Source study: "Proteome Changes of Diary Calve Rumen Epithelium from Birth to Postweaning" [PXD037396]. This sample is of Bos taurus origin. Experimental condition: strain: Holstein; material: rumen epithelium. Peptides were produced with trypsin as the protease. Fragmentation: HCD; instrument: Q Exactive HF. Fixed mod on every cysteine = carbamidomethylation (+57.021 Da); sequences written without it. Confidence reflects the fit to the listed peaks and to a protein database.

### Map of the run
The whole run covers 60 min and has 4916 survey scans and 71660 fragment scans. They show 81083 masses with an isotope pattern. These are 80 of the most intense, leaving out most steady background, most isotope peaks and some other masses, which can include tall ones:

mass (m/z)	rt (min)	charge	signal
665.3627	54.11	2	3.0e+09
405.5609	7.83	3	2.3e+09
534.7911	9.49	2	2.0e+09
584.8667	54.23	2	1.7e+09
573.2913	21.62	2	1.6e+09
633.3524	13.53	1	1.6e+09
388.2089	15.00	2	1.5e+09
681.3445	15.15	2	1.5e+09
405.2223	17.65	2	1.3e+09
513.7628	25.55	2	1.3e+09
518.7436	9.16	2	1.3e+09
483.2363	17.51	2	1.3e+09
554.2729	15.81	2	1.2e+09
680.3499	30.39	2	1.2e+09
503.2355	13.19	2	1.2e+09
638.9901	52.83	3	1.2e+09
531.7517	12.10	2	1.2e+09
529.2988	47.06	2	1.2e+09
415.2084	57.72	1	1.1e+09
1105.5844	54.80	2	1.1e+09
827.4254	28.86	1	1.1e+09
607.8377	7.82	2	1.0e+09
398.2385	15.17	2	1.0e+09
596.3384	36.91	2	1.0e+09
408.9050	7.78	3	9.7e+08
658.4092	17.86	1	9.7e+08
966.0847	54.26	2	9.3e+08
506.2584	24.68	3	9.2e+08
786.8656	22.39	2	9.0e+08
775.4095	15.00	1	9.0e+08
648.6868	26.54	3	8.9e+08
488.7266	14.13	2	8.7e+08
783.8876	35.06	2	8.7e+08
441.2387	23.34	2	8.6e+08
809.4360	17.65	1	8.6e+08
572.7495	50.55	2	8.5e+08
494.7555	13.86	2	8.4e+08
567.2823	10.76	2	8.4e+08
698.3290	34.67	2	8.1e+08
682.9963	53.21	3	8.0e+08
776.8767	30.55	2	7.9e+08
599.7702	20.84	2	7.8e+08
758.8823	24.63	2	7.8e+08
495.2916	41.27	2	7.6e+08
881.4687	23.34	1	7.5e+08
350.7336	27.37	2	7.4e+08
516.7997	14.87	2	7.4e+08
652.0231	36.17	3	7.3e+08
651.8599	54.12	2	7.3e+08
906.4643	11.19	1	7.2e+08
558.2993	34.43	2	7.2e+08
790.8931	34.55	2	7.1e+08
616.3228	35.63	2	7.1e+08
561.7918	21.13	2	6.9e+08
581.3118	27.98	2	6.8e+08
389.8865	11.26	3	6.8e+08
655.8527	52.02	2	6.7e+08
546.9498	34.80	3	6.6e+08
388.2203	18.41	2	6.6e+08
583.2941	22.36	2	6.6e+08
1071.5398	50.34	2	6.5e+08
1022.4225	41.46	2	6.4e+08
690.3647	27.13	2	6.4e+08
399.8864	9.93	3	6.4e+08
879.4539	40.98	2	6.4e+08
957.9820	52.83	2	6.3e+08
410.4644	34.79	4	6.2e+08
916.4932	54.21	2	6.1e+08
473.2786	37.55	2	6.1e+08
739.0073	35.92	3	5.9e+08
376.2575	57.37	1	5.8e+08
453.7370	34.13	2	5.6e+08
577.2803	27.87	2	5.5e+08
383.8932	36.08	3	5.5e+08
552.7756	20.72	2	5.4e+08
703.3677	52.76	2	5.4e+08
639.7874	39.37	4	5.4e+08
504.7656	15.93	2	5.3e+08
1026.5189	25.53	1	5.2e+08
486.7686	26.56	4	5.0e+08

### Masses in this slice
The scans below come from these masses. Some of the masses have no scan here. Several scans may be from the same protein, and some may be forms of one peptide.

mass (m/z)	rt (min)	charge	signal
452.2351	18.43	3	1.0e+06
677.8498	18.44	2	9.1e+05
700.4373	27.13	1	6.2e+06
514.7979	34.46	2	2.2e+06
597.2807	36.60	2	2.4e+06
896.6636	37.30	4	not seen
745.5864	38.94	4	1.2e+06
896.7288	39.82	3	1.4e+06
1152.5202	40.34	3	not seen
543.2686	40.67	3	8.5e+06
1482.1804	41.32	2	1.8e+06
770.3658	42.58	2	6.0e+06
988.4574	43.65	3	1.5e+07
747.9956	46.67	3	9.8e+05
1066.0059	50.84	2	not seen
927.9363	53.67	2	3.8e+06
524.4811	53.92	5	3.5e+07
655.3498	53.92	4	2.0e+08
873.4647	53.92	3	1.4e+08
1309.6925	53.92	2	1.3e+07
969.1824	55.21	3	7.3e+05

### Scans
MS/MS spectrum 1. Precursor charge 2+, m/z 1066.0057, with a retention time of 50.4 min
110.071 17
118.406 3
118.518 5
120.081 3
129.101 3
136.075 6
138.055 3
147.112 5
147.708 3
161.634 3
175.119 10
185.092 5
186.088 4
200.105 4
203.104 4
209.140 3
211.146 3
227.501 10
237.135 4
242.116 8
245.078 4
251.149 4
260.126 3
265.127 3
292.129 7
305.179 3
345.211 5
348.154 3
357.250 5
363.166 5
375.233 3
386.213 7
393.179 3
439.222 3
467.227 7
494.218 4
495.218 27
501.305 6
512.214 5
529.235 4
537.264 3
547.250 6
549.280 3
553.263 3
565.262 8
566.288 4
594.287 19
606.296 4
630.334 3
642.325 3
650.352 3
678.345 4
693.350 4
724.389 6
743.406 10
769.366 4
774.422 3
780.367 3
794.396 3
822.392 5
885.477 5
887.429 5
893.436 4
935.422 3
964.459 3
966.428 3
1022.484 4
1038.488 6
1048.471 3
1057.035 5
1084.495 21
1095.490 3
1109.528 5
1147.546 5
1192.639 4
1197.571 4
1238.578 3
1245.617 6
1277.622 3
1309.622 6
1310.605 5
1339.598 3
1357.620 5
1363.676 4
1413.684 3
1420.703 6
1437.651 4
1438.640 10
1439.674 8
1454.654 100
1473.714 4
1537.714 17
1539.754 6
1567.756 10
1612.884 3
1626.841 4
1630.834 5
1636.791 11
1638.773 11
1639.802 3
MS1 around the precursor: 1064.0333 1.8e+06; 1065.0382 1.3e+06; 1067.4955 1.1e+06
Fragment annotation: 147.112 = y1 +K, 357.250 = y3 +PI, 501.305 = y5 +GS, 630.334 = y6 +E, 1038.488 = y9 +MNY, 1109.528 = y10 +A, 1238.578 = y11 +E, 1309.622 = y12 +A, 1438.640 = y13 +E, 1537.714 = y14 +V, 769.366 = y14²⁺, 1636.791 = y15 +V, 887.429 = y16²⁺ +H, 245.078 = b2 +DE, 495.218 = b4 +LH, 594.287 = b5 +V, 693.350 = b6 +V, 822.392 = b7 +E, 893.436 = b8 +A, 1022.484 = b9 +E, 129.101 = y1-H2O, 467.227 = a4, 242.116 = GSP internal, 110.071 = imm. H, 136.075 = imm. Y
Match: DELHVVEAEAMNYEGSPIK (99%)
Source protein: Nucleophosmin (NPM1, Q3T160)
Probable second peptide in the scan: TTGIVLDSGDGVTHNVPIYEGYALPHAIMR (3+), giving 175.119 = y1, 203.104 = b2, 260.126 = b3, 724.389 = y6, 1420.703 = y12, 1630.834 = y14

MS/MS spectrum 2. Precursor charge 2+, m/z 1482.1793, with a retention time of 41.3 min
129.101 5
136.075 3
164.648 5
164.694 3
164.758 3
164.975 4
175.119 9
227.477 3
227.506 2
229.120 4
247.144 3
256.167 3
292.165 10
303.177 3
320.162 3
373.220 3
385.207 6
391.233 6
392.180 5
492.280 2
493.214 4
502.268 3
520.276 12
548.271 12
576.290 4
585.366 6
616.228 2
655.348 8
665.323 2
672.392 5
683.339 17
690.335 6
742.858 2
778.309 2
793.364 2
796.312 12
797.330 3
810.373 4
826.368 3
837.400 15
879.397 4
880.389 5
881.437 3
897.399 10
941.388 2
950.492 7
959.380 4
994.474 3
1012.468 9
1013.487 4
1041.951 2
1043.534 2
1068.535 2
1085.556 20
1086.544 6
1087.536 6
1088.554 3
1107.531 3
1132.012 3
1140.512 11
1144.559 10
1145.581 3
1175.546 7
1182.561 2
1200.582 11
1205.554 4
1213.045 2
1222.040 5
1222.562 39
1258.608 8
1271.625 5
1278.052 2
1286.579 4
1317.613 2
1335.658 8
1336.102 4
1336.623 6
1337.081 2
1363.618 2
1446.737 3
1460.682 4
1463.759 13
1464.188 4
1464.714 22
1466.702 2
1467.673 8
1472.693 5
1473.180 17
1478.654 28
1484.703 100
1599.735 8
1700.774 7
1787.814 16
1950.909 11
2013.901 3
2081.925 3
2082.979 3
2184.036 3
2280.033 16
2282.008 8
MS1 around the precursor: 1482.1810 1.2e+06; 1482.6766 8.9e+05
Fragment annotation: 175.119 = y1 +R, 303.177 = y2 +Q, 576.290 = y4 +CI, 690.335 = y5 +N, 837.400 = y6 +F, 950.492 = y7 +I, 1087.536 = y8 +H, 1144.559 = y9 +G, 1258.608 = y10 +N, 1484.703 = y12 +PE, 742.858 = y12²⁺, 1599.735 = y13 +D, 1700.774 = y14 +T, 1787.814 = y15 +S, 2081.925 = y17 +MY, 2280.033 = y19 +PT, 1140.512 = y19²⁺, 1222.040 = y20²⁺ +Y, 1286.579 = y21²⁺ +E, 1336.102 = y22²⁺ +V, 292.165 = b2 +YK, 391.233 = b3 +V, 520.276 = b4 +E, 683.339 = b5 +Y, 881.437 = b7 +PT, 1012.468 = b8 +M, 1175.546 = b9 +Y, 1363.618 = b11 +ST, 1478.654 = b12 +D, 1466.702 = y12-H2O, 1467.673 = y12-NH3, 1132.012 = y19-NH3²⁺, 1213.045 = y20-H2O²⁺, 1278.052 = y21-NH3²⁺, 373.220 = b3-H2O, 502.268 = b4-H2O, 665.323 = b5-H2O, 994.474 = b8-H2O, 492.280 = a4, 655.348 = a5, 1472.693 = precursor-H2O²⁺, 1473.180 = precursor-NH3²⁺, 229.120 = VE internal, 392.180 = VEY internal, 493.214 = YPTM internal, 136.075 = imm. Y
Match: YKVEYPTMYSTDPENGHIFNCIQR isolated at M+1 (99%)
Source protein: Glutathione S-transferase 3, mitochondrial (MGST3, Q3T100)

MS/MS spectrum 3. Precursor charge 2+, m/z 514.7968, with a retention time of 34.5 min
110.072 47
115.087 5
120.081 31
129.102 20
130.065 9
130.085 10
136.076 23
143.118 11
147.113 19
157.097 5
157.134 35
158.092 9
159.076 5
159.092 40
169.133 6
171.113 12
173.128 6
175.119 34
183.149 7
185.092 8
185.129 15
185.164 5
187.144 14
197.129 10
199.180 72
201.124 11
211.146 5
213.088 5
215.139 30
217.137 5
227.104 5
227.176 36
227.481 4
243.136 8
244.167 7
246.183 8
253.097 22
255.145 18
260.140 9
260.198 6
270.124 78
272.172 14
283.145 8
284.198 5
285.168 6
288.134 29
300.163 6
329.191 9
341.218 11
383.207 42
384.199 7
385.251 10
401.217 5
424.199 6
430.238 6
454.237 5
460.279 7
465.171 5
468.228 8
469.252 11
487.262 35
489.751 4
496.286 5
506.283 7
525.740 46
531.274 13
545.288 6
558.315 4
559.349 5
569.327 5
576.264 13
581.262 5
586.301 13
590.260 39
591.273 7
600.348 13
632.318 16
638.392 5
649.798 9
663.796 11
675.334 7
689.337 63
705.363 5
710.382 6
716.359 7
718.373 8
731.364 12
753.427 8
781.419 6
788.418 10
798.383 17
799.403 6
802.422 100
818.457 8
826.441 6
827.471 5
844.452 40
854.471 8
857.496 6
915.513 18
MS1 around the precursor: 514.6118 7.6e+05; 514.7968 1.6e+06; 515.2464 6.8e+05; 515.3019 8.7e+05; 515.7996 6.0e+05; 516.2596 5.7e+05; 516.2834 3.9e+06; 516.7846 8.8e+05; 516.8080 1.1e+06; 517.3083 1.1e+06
Fragment annotation: 175.119 = y1 +R, 272.172 = y2 +P, 385.251 = y3 +L, 545.288 = y4 +C, 632.318 = y5 +S, 689.337 = y6 +G, 802.422 = y7 +I, 915.513 = y8 +L, 227.176 = b2 +IL, 854.471 = b8, 158.092 = y1-NH3, 255.145 = y2-NH3, 199.180 = a2, 506.283 = precursor-NH3²⁺, 284.198 = LIG internal
Match: ILIGSCLPR (99%)
Source protein: protein-arginine deiminase (PADI1, A0AAA9S4I8)

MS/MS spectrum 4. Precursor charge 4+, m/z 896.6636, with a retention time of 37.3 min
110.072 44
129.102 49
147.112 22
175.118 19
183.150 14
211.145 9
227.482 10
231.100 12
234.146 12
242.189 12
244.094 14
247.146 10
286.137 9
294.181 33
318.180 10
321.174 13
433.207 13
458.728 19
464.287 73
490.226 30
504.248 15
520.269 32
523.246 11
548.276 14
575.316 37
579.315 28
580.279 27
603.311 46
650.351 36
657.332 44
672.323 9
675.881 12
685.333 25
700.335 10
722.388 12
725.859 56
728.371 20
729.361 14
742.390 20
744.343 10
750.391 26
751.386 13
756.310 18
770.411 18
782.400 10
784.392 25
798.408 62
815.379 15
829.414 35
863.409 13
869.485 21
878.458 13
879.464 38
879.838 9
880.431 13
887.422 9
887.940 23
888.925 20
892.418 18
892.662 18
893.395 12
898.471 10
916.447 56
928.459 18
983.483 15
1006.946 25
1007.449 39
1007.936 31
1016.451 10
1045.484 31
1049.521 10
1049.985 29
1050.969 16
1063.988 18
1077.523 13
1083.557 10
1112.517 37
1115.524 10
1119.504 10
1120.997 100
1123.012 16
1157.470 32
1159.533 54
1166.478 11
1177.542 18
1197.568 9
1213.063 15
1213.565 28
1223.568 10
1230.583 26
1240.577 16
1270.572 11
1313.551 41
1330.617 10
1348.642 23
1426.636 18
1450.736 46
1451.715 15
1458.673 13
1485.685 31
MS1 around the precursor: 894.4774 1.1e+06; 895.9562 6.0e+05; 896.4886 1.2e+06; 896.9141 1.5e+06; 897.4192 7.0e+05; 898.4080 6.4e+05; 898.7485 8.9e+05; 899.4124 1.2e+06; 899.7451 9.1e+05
Fragment annotation: 147.112 = y1 +K, 234.146 = y2 +S, 321.174 = y3 +S, 520.269 = y5 +AQ, 657.332 = y6 +H, 728.371 = y7 +A, 829.414 = y8 +T, 916.447 = y9 +S, 458.728 = y9²⁺, 1045.484 = y10 +E, 523.246 = y10²⁺, 1159.533 = y11 +N, 580.279 = y11²⁺, 1230.583 = y12 +A, 672.323 = y13²⁺ +L, 1458.673 = y14 +D, 1049.985 = y20²⁺, 700.335 = y20³⁺, 1197.568 = y23²⁺ +SAH, 242.189 = b2 +KL, 815.379 = b7, 928.459 = b8 +L, 1348.642 = b12, 1485.685 = b13 +H, 1006.946 = b18²⁺, 1120.997 = b20²⁺ +LD, 1177.542 = b21²⁺ +L, 1213.063 = b22²⁺ +A, 129.102 = y1-H2O, 1213.565 = y12-NH3, 863.409 = y17-H2O²⁺, 1330.617 = b12-H2O, 892.418 = precursor-NH3⁴⁺, 286.137 = GDL internal, 110.072 = imm. H, 892.662 = precursor-NH3⁴⁺ isotope, 1007.449 = b18²⁺ isotope
Match: KLAEEEDLFDSAHPEEGDLDLANESTAHAQSSK (99%)
Source protein: Scaffold attachment factor B (SAFB, A0AAF6DM79)

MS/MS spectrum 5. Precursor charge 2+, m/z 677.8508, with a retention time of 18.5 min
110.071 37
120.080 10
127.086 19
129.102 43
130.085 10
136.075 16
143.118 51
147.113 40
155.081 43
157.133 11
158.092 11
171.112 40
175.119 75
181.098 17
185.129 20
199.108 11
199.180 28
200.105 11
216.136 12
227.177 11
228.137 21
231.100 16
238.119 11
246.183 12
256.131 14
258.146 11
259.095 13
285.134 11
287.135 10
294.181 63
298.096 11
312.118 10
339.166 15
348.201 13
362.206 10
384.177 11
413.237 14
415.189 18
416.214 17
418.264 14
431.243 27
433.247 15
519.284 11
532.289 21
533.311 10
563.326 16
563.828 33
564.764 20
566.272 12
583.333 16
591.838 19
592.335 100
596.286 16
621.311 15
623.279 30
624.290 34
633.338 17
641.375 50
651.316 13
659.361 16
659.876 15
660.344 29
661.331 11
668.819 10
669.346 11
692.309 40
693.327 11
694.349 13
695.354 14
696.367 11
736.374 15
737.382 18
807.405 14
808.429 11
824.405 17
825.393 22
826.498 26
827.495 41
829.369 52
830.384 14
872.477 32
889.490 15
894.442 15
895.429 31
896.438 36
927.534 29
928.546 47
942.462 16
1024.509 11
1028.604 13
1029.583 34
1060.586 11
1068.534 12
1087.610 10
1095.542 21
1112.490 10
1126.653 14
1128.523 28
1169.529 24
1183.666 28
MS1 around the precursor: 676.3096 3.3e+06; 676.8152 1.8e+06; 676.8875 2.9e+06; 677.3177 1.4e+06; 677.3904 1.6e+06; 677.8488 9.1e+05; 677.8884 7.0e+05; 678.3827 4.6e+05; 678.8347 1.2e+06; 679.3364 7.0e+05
Fragment annotation: 175.119 = y1 +R, 532.289 = y5, 692.309 = y6 +C, 829.369 = y7 +H, 415.189 = y7²⁺, 942.462 = y8 +I, 1128.523 = y10 +GE, 564.764 = y10²⁺, 621.311 = y11²⁺ +L, 227.177 = b2 +LL, 413.237 = b4 +GE, 158.092 = y1-NH3, 199.180 = a2, 669.346 = precursor-NH3²⁺, 110.071 = imm. H
Match: LLGEIHCGSNVR (99%)
Source protein: protein-arginine deiminase (PADI1, A0AAA9S4I8)

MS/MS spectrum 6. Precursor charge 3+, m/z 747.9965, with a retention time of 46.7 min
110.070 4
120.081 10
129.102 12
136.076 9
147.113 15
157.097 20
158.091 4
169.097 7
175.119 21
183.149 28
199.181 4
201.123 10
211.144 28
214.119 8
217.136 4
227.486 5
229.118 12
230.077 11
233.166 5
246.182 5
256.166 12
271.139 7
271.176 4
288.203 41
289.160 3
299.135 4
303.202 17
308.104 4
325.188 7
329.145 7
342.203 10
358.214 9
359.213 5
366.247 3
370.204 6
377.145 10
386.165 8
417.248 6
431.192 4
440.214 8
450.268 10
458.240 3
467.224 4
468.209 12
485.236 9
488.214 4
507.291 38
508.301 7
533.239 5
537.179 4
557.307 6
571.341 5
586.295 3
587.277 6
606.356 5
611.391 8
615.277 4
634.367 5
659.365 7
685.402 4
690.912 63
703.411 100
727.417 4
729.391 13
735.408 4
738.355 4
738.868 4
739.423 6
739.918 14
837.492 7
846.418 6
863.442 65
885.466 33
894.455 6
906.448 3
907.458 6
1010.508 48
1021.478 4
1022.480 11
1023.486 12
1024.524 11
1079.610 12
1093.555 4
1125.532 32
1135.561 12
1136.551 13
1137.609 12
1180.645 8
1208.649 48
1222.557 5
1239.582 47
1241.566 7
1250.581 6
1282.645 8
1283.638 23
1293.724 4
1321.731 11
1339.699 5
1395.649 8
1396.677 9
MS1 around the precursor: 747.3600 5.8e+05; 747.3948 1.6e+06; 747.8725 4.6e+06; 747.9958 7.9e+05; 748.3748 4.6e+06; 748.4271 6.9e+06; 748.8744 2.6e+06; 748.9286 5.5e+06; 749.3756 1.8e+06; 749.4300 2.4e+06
Fragment annotation: no ion series assigned
Match: unidentified
Some peaks fit a peptide that may have been co-isolated: VGVNDFCPVGFGVK (2+), giving 147.113 = y1, 157.097 = b2, 246.182 = y2, 256.166 = b3, 303.202 = y3, 450.268 = y4, 485.236 = b5, 507.291 = y5, 606.356 = y6, 703.411 = y7, 863.442 = y8, 1010.508 = y9, 1125.532 = y10, 1239.582 = y11

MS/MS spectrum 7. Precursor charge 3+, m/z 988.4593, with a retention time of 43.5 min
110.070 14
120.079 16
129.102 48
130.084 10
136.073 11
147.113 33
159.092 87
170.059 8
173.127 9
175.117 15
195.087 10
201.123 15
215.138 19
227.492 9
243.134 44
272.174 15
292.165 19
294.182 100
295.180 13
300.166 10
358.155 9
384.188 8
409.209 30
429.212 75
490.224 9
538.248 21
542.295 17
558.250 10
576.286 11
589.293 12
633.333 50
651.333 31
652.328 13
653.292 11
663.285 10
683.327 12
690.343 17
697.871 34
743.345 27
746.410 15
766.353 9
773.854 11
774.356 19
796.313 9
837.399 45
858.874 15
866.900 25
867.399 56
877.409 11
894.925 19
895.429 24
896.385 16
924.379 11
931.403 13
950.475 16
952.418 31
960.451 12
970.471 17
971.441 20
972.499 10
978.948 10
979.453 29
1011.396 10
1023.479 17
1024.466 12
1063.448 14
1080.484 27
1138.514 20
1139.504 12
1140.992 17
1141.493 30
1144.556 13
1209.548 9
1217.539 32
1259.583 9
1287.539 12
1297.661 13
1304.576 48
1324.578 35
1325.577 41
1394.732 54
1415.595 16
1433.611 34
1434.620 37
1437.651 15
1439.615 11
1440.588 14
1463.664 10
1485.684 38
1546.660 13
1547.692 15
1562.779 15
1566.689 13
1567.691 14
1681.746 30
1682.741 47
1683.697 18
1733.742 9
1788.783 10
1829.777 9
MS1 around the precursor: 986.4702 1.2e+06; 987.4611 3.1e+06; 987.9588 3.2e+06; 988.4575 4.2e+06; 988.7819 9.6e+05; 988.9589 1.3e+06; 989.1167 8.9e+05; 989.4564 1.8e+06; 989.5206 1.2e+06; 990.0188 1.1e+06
Fragment annotation: 175.117 = y1 +R, 576.286 = y4 +CIQ, 690.343 = y5 +N, 837.399 = y6 +F, 950.475 = y7 +I, 1144.556 = y9 +GH, 1259.583 = y10 +N(+0.98), 1485.684 = y12 +PE, 743.345 = y12²⁺, 1788.783 = y15 +STD, 1140.992 = y19²⁺, 292.165 = b2 +YK, 683.327 = b5 +VEY, 110.070 = imm. H, 120.079 = imm. F, 136.073 = imm. Y, 1141.493 = y19²⁺ isotope
Match: YKVEYPTMYSTDPEN(+0.98)GHIFNCIQR (90%)
Source protein: Glutathione S-transferase 3, mitochondrial (MGST3, Q3T100)

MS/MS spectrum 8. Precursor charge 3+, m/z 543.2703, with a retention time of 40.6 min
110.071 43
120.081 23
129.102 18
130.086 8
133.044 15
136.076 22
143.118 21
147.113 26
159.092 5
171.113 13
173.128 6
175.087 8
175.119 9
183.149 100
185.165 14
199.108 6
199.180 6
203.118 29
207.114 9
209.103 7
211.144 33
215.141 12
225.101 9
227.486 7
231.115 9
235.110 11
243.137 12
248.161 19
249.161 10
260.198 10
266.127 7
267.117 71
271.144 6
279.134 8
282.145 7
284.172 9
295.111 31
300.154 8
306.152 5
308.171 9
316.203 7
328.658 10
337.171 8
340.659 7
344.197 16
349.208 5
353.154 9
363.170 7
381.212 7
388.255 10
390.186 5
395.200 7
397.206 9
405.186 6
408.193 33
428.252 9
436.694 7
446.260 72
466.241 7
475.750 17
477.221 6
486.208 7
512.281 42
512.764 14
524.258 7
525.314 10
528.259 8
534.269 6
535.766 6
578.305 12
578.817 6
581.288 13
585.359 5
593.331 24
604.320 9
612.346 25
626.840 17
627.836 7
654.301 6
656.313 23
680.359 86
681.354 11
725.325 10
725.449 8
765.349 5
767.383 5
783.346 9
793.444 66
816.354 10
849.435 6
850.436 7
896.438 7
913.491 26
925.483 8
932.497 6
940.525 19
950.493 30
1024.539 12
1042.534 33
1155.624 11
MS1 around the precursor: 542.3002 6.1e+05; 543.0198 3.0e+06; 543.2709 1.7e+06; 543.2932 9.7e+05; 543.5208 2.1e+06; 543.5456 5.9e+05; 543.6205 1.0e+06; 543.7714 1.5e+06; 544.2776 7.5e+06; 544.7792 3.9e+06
Fragment annotation: 147.113 = y1 +K, 260.198 = y2 +L, 388.255 = y3 +Q, 525.314 = y4 +H, 612.346 = y5 +S, 913.491 = y8 +GML, 1042.534 = y9 +E, 1155.624 = y10 +I, 626.840 = y11²⁺ +P, 129.102 = y1-H2O, 130.086 = y1-NH3, 512.764 = y9-H2O²⁺, 110.071 = imm. H, 133.044 = imm. C(cam)
Match: NCTPIEGMLSHQLK (99%)
Source protein: Proliferation-associated protein 2G4 (PA2G4, Q3ZBH5)

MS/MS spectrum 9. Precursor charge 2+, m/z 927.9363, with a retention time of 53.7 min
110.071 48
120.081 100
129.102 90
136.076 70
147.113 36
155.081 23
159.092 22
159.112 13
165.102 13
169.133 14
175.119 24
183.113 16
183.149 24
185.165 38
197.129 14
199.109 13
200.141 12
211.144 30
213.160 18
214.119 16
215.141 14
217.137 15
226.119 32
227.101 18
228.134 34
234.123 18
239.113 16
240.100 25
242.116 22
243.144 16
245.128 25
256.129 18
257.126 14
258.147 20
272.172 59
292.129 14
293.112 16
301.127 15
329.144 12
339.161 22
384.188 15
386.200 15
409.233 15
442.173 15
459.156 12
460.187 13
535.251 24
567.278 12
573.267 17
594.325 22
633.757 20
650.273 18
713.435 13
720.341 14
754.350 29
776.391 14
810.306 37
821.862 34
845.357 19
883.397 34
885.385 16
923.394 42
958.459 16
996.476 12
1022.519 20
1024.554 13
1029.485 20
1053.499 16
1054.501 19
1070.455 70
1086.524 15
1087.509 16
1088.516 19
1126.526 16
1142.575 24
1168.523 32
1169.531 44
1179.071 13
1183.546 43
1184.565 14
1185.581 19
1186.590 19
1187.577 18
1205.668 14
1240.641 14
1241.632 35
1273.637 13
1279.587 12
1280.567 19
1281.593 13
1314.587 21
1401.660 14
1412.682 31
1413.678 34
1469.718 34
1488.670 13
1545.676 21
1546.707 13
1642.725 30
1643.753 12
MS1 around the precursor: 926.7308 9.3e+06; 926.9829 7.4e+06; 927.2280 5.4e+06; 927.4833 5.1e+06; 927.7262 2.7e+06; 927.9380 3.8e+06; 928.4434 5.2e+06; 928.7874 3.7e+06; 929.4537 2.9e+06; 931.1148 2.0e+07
Fragment annotation: 147.113 = y1 +K, 535.251 = y4 +MQE, 650.273 = y5 +D, 810.306 = y6 +C, 923.394 = y7 +L, 1070.455 = y8 +F, 1183.546 = y9 +L, 1314.587 = y10 +M, 1488.670 = y12 +SS, 1545.676 = y13 +G, 1642.725 = y14 +P, 821.862 = y14²⁺, 213.160 = b2 +VL, 129.102 = y1-H2O, 258.147 = y2-H2O, 386.200 = y3-H2O, 1187.577 = b11-H2O, 185.165 = a2, 329.144 = PGSS internal, 460.187 = PGSSM internal, 573.267 = PGSSML internal, 120.081 = imm. F
Match: VLPGSSMLFLCDMQEK (90%)
Source protein: Isochorismatase domain-containing protein 2 (ISOC2, Q32KX0)

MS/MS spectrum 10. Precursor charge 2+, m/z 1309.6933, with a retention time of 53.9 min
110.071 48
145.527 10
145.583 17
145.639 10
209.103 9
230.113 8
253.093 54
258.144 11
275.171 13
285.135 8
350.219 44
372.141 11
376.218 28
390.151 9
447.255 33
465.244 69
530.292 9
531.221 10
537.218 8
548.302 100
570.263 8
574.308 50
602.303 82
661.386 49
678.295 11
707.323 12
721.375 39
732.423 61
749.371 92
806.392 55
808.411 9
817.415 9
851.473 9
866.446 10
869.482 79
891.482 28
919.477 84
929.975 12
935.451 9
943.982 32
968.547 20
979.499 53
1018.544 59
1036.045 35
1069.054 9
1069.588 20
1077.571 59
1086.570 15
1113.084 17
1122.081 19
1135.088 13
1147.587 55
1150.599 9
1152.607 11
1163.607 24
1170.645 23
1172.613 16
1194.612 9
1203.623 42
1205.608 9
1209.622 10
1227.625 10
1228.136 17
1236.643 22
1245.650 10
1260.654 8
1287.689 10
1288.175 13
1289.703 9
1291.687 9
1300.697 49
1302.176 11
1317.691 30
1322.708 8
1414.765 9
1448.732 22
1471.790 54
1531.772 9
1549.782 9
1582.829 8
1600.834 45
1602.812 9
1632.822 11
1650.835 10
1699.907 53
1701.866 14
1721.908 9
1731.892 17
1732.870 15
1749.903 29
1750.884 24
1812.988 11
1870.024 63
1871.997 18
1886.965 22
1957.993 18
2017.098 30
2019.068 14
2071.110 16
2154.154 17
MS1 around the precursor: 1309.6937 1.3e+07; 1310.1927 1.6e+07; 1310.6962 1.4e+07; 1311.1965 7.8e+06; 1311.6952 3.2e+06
Fragment annotation: 275.171 = y2 +QK, 376.218 = y3 +T, 447.255 = y4 +A, 548.302 = y5 +T, 661.386 = y6 +I, 732.423 = y7 +A, 869.482 = y8 +H, 968.547 = y9 +V, 1069.588 = y10 +T, 1170.645 = y11 +T, 1414.765 = y13 +LM, 1471.790 = y14 +G, 1600.834 = y15 +E, 1699.907 = y16 +V, 1812.988 = y17 +I, 1870.024 = y18 +G, 2154.154 = y20 +HF, 1077.571 = y20²⁺, 1135.088 = y21²⁺ +D, 1203.623 = y22²⁺ +H, 350.219 = b3 +VIH, 465.244 = b4 +D, 602.303 = b5 +H, 749.371 = b6 +F, 806.392 = b7 +G, 919.477 = b8 +I, 1018.544 = b9 +V, 1147.587 = b10 +E, 1317.691 = b12 +GL, 1448.732 = b13 +M, 1549.782 = b14 +T, 1650.835 = b15 +T, 1749.903 = b16 +V, 1886.965 = b17 +H, 943.982 = b17²⁺, 1957.993 = b18 +A, 979.499 = b18²⁺, 1036.045 = b19²⁺ +I, 1086.570 = b20²⁺ +T, 1122.081 = b21²⁺ +A, 1172.613 = b22²⁺ +T, 1236.643 = b23²⁺ +Q, 258.144 = y2-NH3, 530.292 = y5-H2O, 851.473 = y8-H2O, 1582.829 = y15-H2O, 1069.054 = y20-NH3²⁺, 1194.612 = y22-H2O²⁺, 1531.772 = b14-H2O, 1632.822 = b15-H2O, 1731.892 = b16-H2O, 866.446 = b16-H2O²⁺, 1113.084 = b21-H2O²⁺, 1163.607 = b22-H2O²⁺, 1227.625 = b23-H2O²⁺, 1228.136 = b23-NH3²⁺, 574.308 = a5, 721.375 = a6, 891.482 = a8, 1289.703 = a12, 1721.908 = a16, 1300.697 = precursor-H2O²⁺, 209.103 = HA internal, 230.113 = TQ internal, 253.093 = HD internal, 285.135 = HF internal, 390.151 = HDH internal, 537.218 = HDHF internal, 110.071 = imm. H
Match: VIHDHFGIVEGLMTTVHAITATQK (99%)
Source protein: Glyceraldehyde-3-phosphate dehydrogenase (GAPDH, P10096)

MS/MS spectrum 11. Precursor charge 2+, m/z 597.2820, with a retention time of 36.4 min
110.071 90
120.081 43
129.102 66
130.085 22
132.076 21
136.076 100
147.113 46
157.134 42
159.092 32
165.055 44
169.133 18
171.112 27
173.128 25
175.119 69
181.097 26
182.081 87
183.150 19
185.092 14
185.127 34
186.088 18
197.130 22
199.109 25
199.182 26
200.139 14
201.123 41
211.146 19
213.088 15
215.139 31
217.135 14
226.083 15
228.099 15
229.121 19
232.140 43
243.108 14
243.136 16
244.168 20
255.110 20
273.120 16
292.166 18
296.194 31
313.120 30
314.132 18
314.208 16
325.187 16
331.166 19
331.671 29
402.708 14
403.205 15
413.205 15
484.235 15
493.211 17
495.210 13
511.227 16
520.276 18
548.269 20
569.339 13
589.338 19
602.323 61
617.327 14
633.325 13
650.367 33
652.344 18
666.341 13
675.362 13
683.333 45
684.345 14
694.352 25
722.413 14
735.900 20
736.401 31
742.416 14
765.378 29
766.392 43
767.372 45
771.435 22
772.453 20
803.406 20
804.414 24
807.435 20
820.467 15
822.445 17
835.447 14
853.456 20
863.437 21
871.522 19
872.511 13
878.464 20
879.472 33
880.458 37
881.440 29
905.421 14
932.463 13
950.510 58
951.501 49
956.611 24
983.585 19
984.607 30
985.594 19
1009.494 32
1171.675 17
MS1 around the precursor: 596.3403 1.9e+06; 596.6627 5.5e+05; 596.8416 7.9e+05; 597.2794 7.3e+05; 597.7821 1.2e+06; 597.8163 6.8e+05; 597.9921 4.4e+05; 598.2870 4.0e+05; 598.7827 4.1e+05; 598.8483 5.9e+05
Fragment annotation: 182.081 = y1 +Y, 313.120 = y2 +M, 511.227 = y4 +PT, 292.166 = b2 +YK, 520.276 = b4 +VE, 683.333 = b5 +Y, 881.440 = b7 +PT, 493.211 = y4-H2O, 863.437 = b7-H2O, 136.076 = imm. Y
Match: YKVEYPTMY (70%); other (30%)
Source protein: Glutathione S-transferase 3, mitochondrial (MGST3, Q3T100), if the peptide is right

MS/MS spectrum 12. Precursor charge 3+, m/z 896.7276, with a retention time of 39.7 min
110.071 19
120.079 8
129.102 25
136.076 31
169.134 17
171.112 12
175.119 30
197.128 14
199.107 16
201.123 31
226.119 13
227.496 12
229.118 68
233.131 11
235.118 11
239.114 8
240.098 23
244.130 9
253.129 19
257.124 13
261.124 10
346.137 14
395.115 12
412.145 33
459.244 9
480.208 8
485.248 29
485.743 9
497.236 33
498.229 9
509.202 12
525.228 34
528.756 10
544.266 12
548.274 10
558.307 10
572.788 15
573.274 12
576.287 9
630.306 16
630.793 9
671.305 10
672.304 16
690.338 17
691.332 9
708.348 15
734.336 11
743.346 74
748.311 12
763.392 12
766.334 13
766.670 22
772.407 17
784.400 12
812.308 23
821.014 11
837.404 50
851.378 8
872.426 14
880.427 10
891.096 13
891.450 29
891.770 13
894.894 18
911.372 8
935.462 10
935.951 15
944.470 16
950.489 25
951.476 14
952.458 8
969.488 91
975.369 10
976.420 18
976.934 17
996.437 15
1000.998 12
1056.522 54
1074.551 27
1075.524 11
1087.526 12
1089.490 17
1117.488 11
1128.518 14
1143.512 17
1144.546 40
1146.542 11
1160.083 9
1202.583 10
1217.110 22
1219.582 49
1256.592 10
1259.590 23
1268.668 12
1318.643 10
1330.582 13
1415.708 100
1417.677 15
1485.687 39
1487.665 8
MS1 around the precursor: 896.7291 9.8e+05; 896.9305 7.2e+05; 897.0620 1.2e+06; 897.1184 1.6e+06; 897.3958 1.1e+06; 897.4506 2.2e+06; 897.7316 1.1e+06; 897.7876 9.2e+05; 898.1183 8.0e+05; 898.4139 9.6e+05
Against scan 7, this peptide measures about 275.20 Da lighter. The peaks in common include that scan's y4, y5, y6, y7, y9, y10, y12 and y12²⁺.
Fragment annotation: 175.119 = y1 +R, 576.287 = y4 +CIQ, 690.338 = y5 +N, 837.404 = y6 +F, 950.489 = y7 +I, 1087.526 = y8 +H, 1144.546 = y9 +G, 572.788 = y9²⁺, 1259.590 = y10 +N(+0.98), 630.306 = y10²⁺, 1485.687 = y12 +PE, 743.346 = y12²⁺, 851.378 = y14²⁺ +TD, 894.894 = y15²⁺ +S, 976.420 = y16²⁺ +Y, 766.334 = y19³⁺ +PTM(+15.99), 229.118 = b2 +VE, 734.336 = y12-H2O²⁺, 201.123 = a2, 509.202 = YPTM(+15.99) internal, 110.071 = imm. H, 120.079 = imm. F, 136.076 = imm. Y, 766.670 = y19³⁺ isotope
Match: VEYPTM(+15.99)YSTDPEN(+0.98)GHIFNCIQR (70%); VEYP(+15.99)TMYSTDPEN(+0.98)GHIFNCIQR (30%)
Same sequence; the site is what is uncertain.
Source protein: Glutathione S-transferase 3, mitochondrial (MGST3, Q3T100)

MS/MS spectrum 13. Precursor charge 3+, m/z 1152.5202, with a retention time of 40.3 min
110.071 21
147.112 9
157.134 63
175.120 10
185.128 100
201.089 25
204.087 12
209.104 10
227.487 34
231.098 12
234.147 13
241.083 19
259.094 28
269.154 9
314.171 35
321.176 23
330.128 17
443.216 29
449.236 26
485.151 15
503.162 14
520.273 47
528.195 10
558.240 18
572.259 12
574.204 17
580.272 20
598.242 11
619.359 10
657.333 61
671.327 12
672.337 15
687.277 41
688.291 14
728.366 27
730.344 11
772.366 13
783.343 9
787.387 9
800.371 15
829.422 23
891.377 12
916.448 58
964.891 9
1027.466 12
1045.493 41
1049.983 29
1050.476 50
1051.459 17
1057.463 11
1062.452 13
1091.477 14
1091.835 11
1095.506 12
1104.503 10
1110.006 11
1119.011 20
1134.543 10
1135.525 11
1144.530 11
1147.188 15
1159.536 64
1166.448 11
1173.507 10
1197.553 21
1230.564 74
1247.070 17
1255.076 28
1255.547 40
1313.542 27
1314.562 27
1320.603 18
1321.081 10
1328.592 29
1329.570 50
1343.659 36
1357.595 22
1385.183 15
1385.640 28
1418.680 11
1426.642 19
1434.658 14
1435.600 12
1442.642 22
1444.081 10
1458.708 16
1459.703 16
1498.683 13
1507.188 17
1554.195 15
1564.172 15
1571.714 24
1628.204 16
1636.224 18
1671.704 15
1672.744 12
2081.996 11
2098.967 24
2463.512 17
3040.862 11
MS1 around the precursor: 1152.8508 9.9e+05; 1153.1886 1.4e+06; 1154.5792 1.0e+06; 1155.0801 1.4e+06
Compared with scan 4, this peptide measures about 128.09 Da lighter. Recurring here: that scan's y9, y10, y11, y11²⁺, y12, y13²⁺, y20²⁺ and y23²⁺. Shifted by that mass: scan 4's b7 to 687.277 (b6 here), b8 to 800.371 (b7 here), b13 to 1357.595 (b12 here).
Fragment annotation: 147.112 = y1 +K, 234.147 = y2 +S, 321.176 = y3 +S, 449.236 = y4 +Q, 520.273 = y5 +A, 657.333 = y6 +H, 728.366 = y7 +A, 829.422 = y8 +T, 916.448 = y9 +S, 1045.493 = y10 +E, 1159.536 = y11 +N, 580.272 = y11²⁺, 1230.564 = y12 +A, 1343.659 = y13 +L, 672.337 = y13²⁺, 1458.708 = y14 +D, 2098.967 = y20, 1049.983 = y20²⁺, 1197.553 = y23²⁺ +SAH, 1255.076 = y24²⁺ +D, 1328.592 = y25²⁺ +F, 1442.642 = y27²⁺ +DL, 1507.188 = y28²⁺ +E, 1571.714 = y29²⁺ +E, 1636.224 = y30²⁺ +E, 1671.704 = y31²⁺ +A, 185.128 = b2 +LA, 314.171 = b3 +E, 443.216 = b4 +E, 572.259 = b5 +E, 687.277 = b6 +D, 800.371 = b7 +L, 1062.452 = b9 +FD, 1357.595 = b12 +SAH, 1027.466 = y10-H2O, 1110.006 = y21-NH3²⁺, 1498.683 = y28-NH3²⁺, 783.343 = b14-H2O²⁺, 1104.503 = b20-H2O²⁺, 157.134 = a2, 201.089 = AE internal, 209.104 = AH internal, 231.098 = EE-CO internal, 241.083 = EE-H2O internal, 259.094 = EE internal, 330.128 = AEE internal, 503.162 = EEED internal, 528.195 = PEEGD internal, 110.071 = imm. H, 1050.476 = y20²⁺ isotope, 1459.703 = y14 isotope
Match: LAEEEDLFDSAHPEEGDLDLANESTAHAQSSK (99%)
Source protein: Scaffold attachment factor B (SAFB, A0AAF6DM79)

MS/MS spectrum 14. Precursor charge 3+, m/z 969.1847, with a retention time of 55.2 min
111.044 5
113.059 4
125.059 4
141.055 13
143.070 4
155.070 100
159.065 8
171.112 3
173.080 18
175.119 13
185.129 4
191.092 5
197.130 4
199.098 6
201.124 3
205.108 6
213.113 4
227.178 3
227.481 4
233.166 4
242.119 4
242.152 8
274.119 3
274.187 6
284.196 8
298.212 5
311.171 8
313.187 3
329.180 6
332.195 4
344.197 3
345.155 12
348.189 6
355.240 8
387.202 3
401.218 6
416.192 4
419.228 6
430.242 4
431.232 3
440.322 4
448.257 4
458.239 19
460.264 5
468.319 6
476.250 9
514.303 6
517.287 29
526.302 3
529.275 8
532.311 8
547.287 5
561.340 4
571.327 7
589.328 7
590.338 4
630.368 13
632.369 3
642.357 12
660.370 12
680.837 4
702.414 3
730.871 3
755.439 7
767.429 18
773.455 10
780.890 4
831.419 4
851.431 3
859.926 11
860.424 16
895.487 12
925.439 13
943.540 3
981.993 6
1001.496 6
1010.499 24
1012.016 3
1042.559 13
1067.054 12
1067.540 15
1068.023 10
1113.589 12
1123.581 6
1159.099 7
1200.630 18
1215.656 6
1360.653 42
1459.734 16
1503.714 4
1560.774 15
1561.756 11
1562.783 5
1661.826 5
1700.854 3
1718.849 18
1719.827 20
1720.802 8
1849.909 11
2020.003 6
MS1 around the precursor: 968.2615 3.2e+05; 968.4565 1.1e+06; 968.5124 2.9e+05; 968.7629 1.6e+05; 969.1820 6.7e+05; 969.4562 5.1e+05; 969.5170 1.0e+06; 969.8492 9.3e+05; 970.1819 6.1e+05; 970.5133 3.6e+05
Fragment annotation: 175.119 = y1 +R, 274.187 = y2 +V, 460.264 = y3 +W, 517.287 = y4 +G, 630.368 = y5 +L, 767.429 = y6 +H, 895.487 = y7 +Q, 448.257 = y7²⁺, 1042.559 = y8 +F, 1113.589 = y9 +A, 1200.630 = y10 +S, 1360.653 = y11 +C, 680.837 = y11²⁺, 1459.734 = y12 +V, 1560.774 = y13 +T, 780.890 = y13²⁺, 1661.826 = y14 +T, 831.419 = y14²⁺, 1718.849 = y15 +G, 859.926 = y15²⁺, 1849.909 = y16 +M, 925.439 = y16²⁺, 981.993 = y17²⁺ +L, 2020.003 = y18 +G, 1010.499 = y18²⁺, 1067.054 = y19²⁺ +I, 1123.581 = y20²⁺ +L, 1159.099 = y21²⁺ +A, 1215.656 = y22²⁺ +I, 242.152 = b3 +GAL, 329.180 = b4 +S, 476.250 = b5 +F, 589.328 = b6 +I, 660.370 = b7 +A, 773.455 = b8 +L, 1700.854 = y15-H2O, 1001.496 = y18-H2O²⁺, 311.171 = b4-H2O, 458.239 = b5-H2O, 571.327 = b6-H2O, 642.357 = b7-H2O, 755.439 = b8-H2O, 561.340 = a6, 171.112 = IG internal, 185.129 = AL internal, 201.124 = LS internal, 227.178 = LI internal, 284.196 = LIG internal, 298.212 = IAL internal, 332.195 = FIA internal, 348.189 = LSF internal, 419.228 = ALSF internal, 860.424 = y15²⁺ isotope
Match: GALSFIALIGLMGTTVCSAFQHLGWVR (99%)
Source protein: Glutathione S-transferase 3, mitochondrial (MGST3, Q3T100)

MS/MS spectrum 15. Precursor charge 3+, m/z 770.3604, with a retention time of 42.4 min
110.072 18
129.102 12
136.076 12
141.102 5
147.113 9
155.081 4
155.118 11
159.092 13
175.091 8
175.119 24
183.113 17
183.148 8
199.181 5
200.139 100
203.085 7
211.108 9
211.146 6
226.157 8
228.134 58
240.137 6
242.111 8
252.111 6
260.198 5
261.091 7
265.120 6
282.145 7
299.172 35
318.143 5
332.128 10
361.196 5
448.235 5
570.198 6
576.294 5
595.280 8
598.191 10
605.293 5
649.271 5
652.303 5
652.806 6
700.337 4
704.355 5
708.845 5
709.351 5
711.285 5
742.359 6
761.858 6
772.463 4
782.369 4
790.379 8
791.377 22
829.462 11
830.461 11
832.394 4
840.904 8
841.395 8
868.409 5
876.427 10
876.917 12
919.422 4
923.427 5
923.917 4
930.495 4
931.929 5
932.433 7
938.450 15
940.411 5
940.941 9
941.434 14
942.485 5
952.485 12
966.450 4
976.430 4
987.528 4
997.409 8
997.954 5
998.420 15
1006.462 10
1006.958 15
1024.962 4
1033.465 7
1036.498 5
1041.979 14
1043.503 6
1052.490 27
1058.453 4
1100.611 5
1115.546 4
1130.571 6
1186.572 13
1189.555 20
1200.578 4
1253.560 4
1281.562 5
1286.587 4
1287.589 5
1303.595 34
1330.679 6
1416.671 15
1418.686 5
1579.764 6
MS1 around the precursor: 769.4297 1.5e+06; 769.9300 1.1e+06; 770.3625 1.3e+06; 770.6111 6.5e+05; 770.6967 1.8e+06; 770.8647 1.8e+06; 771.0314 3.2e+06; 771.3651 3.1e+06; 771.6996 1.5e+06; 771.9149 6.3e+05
Fragment annotation: no ion series assigned
Match: no reliable match

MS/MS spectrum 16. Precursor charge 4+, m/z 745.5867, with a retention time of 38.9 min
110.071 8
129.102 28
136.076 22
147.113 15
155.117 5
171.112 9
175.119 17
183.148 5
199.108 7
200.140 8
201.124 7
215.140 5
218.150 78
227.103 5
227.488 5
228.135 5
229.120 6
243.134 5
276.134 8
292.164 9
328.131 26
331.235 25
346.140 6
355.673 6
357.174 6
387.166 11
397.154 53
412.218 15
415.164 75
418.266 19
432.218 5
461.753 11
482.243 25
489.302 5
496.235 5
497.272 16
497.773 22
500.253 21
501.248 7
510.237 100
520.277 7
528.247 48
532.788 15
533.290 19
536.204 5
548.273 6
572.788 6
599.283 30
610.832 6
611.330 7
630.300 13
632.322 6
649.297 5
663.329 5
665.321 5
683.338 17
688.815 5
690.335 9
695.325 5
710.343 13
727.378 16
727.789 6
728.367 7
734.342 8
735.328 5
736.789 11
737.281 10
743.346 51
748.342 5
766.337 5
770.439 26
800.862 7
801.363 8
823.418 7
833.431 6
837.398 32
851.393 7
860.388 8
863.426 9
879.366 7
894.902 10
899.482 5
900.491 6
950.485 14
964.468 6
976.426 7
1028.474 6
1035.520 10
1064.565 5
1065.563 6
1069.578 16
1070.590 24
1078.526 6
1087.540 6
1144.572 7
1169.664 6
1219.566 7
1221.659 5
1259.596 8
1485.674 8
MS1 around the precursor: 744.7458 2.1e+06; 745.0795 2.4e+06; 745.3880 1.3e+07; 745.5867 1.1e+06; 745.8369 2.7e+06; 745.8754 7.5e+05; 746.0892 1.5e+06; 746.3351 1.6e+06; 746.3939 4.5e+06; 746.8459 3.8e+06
Against scan 7, the neutral mass is about 15.96 Da heavier. Recurring here: scan 7's y1, y5, y6, y7, y9, y10, y12 and y12²⁺.
Fragment annotation: 175.119 = y1 +R, 690.335 = y5, 837.398 = y6 +F, 950.485 = y7 +I, 1087.540 = y8 +H, 1144.572 = y9 +G, 572.788 = y9²⁺, 1259.596 = y10 +N(+0.98), 630.300 = y10²⁺, 1485.674 = y12 +PE, 743.346 = y12²⁺, 800.862 = y13²⁺ +D, 851.393 = y14²⁺ +T, 894.902 = y15²⁺ +S, 976.426 = y16²⁺ +Y, 766.337 = y19³⁺ +PTM(+15.99), 292.164 = b2 +YK, 520.277 = b4 +VE, 683.338 = b5 +Y, 1028.474 = b8 +PTM(+15.99), 734.342 = y12-H2O²⁺, 665.321 = b5-H2O, 863.426 = b7-H2O, 432.218 = b7-H2O²⁺, 328.131 = PTM(+15.99)-H2O internal, 346.140 = PTM(+15.99) internal, 649.297 = PEN(+0.98)GHI internal, 110.071 = imm. H, 136.076 = imm. Y, 801.363 = y13²⁺ isotope
Match: YKVEYPTM(+15.99)YSTDPEN(+0.98)GHIFNCIQR (90%); YKVEYP(+15.99)TMYSTDPEN(+0.98)GHIFNCIQR (10%)
Same sequence; the site is what is uncertain.
Source protein: Glutathione S-transferase 3, mitochondrial (MGST3, Q3T100)

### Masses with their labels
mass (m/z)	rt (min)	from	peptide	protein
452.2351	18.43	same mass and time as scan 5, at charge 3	LLGEIHCGSNVR	PADI1
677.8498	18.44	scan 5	LLGEIHCGSNVR	PADI1
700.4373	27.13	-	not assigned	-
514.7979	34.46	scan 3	ILIGSCLPR	PADI1
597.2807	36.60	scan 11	YKVEYPTMY (uncertain)	MGST3, if the peptide is right
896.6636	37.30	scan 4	KLAEEEDLFDSAHPEEGDLDLANESTAHAQSSK	SAFB
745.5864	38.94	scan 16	YKVEYPTM(+15.99)YSTDPEN(+0.98)GHIFNCIQR (site uncertain)	MGST3
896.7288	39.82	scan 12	VEYPTM(+15.99)YSTDPEN(+0.98)GHIFNCIQR (site uncertain)	MGST3
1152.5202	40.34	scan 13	LAEEEDLFDSAHPEEGDLDLANESTAHAQSSK	SAFB
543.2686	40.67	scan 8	NCTPIEGMLSHQLK	PA2G4
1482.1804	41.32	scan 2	YKVEYPTMYSTDPENGHIFNCIQR isolated at M+1	MGST3
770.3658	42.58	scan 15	not assigned	-
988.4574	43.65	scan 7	YKVEYPTMYSTDPEN(+0.98)GHIFNCIQR	MGST3
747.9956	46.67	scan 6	not assigned	-
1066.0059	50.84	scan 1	DELHVVEAEAMNYEGSPIK	NPM1
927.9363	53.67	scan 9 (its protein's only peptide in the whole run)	VLPGSSMLFLCDMQEK	ISOC2 (rests on one peptide)
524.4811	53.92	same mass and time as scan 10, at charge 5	VIHDHFGIVEGLMTTVHAITATQK	GAPDH
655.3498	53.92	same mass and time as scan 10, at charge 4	VIHDHFGIVEGLMTTVHAITATQK	GAPDH
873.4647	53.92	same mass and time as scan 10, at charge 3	VIHDHFGIVEGLMTTVHAITATQK	GAPDH
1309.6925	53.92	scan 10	VIHDHFGIVEGLMTTVHAITATQK	GAPDH
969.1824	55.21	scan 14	GALSFIALIGLMGTTVCSAFQHLGWVR	MGST3

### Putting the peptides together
- Scans 2, 7, 12, 14 and 16: 3 peptides of Glutathione S-transferase 3, mitochondrial (MGST3, Q3T100). These scans cover residues 36-59 and 115-141 of its 152 residues. Scan 11 may belong here too.
- Scans 3 and 5: 2 peptides of protein-arginine deiminase (PADI1, A0AAA9S4I8). These scans cover residues 473-481 and 682-693 of its 706 residues.
- Scans 4 and 13: 2 peptides of Scaffold attachment factor B (SAFB, A0AAF6DM79). These scans cover residues 311-343 of its 961 residues.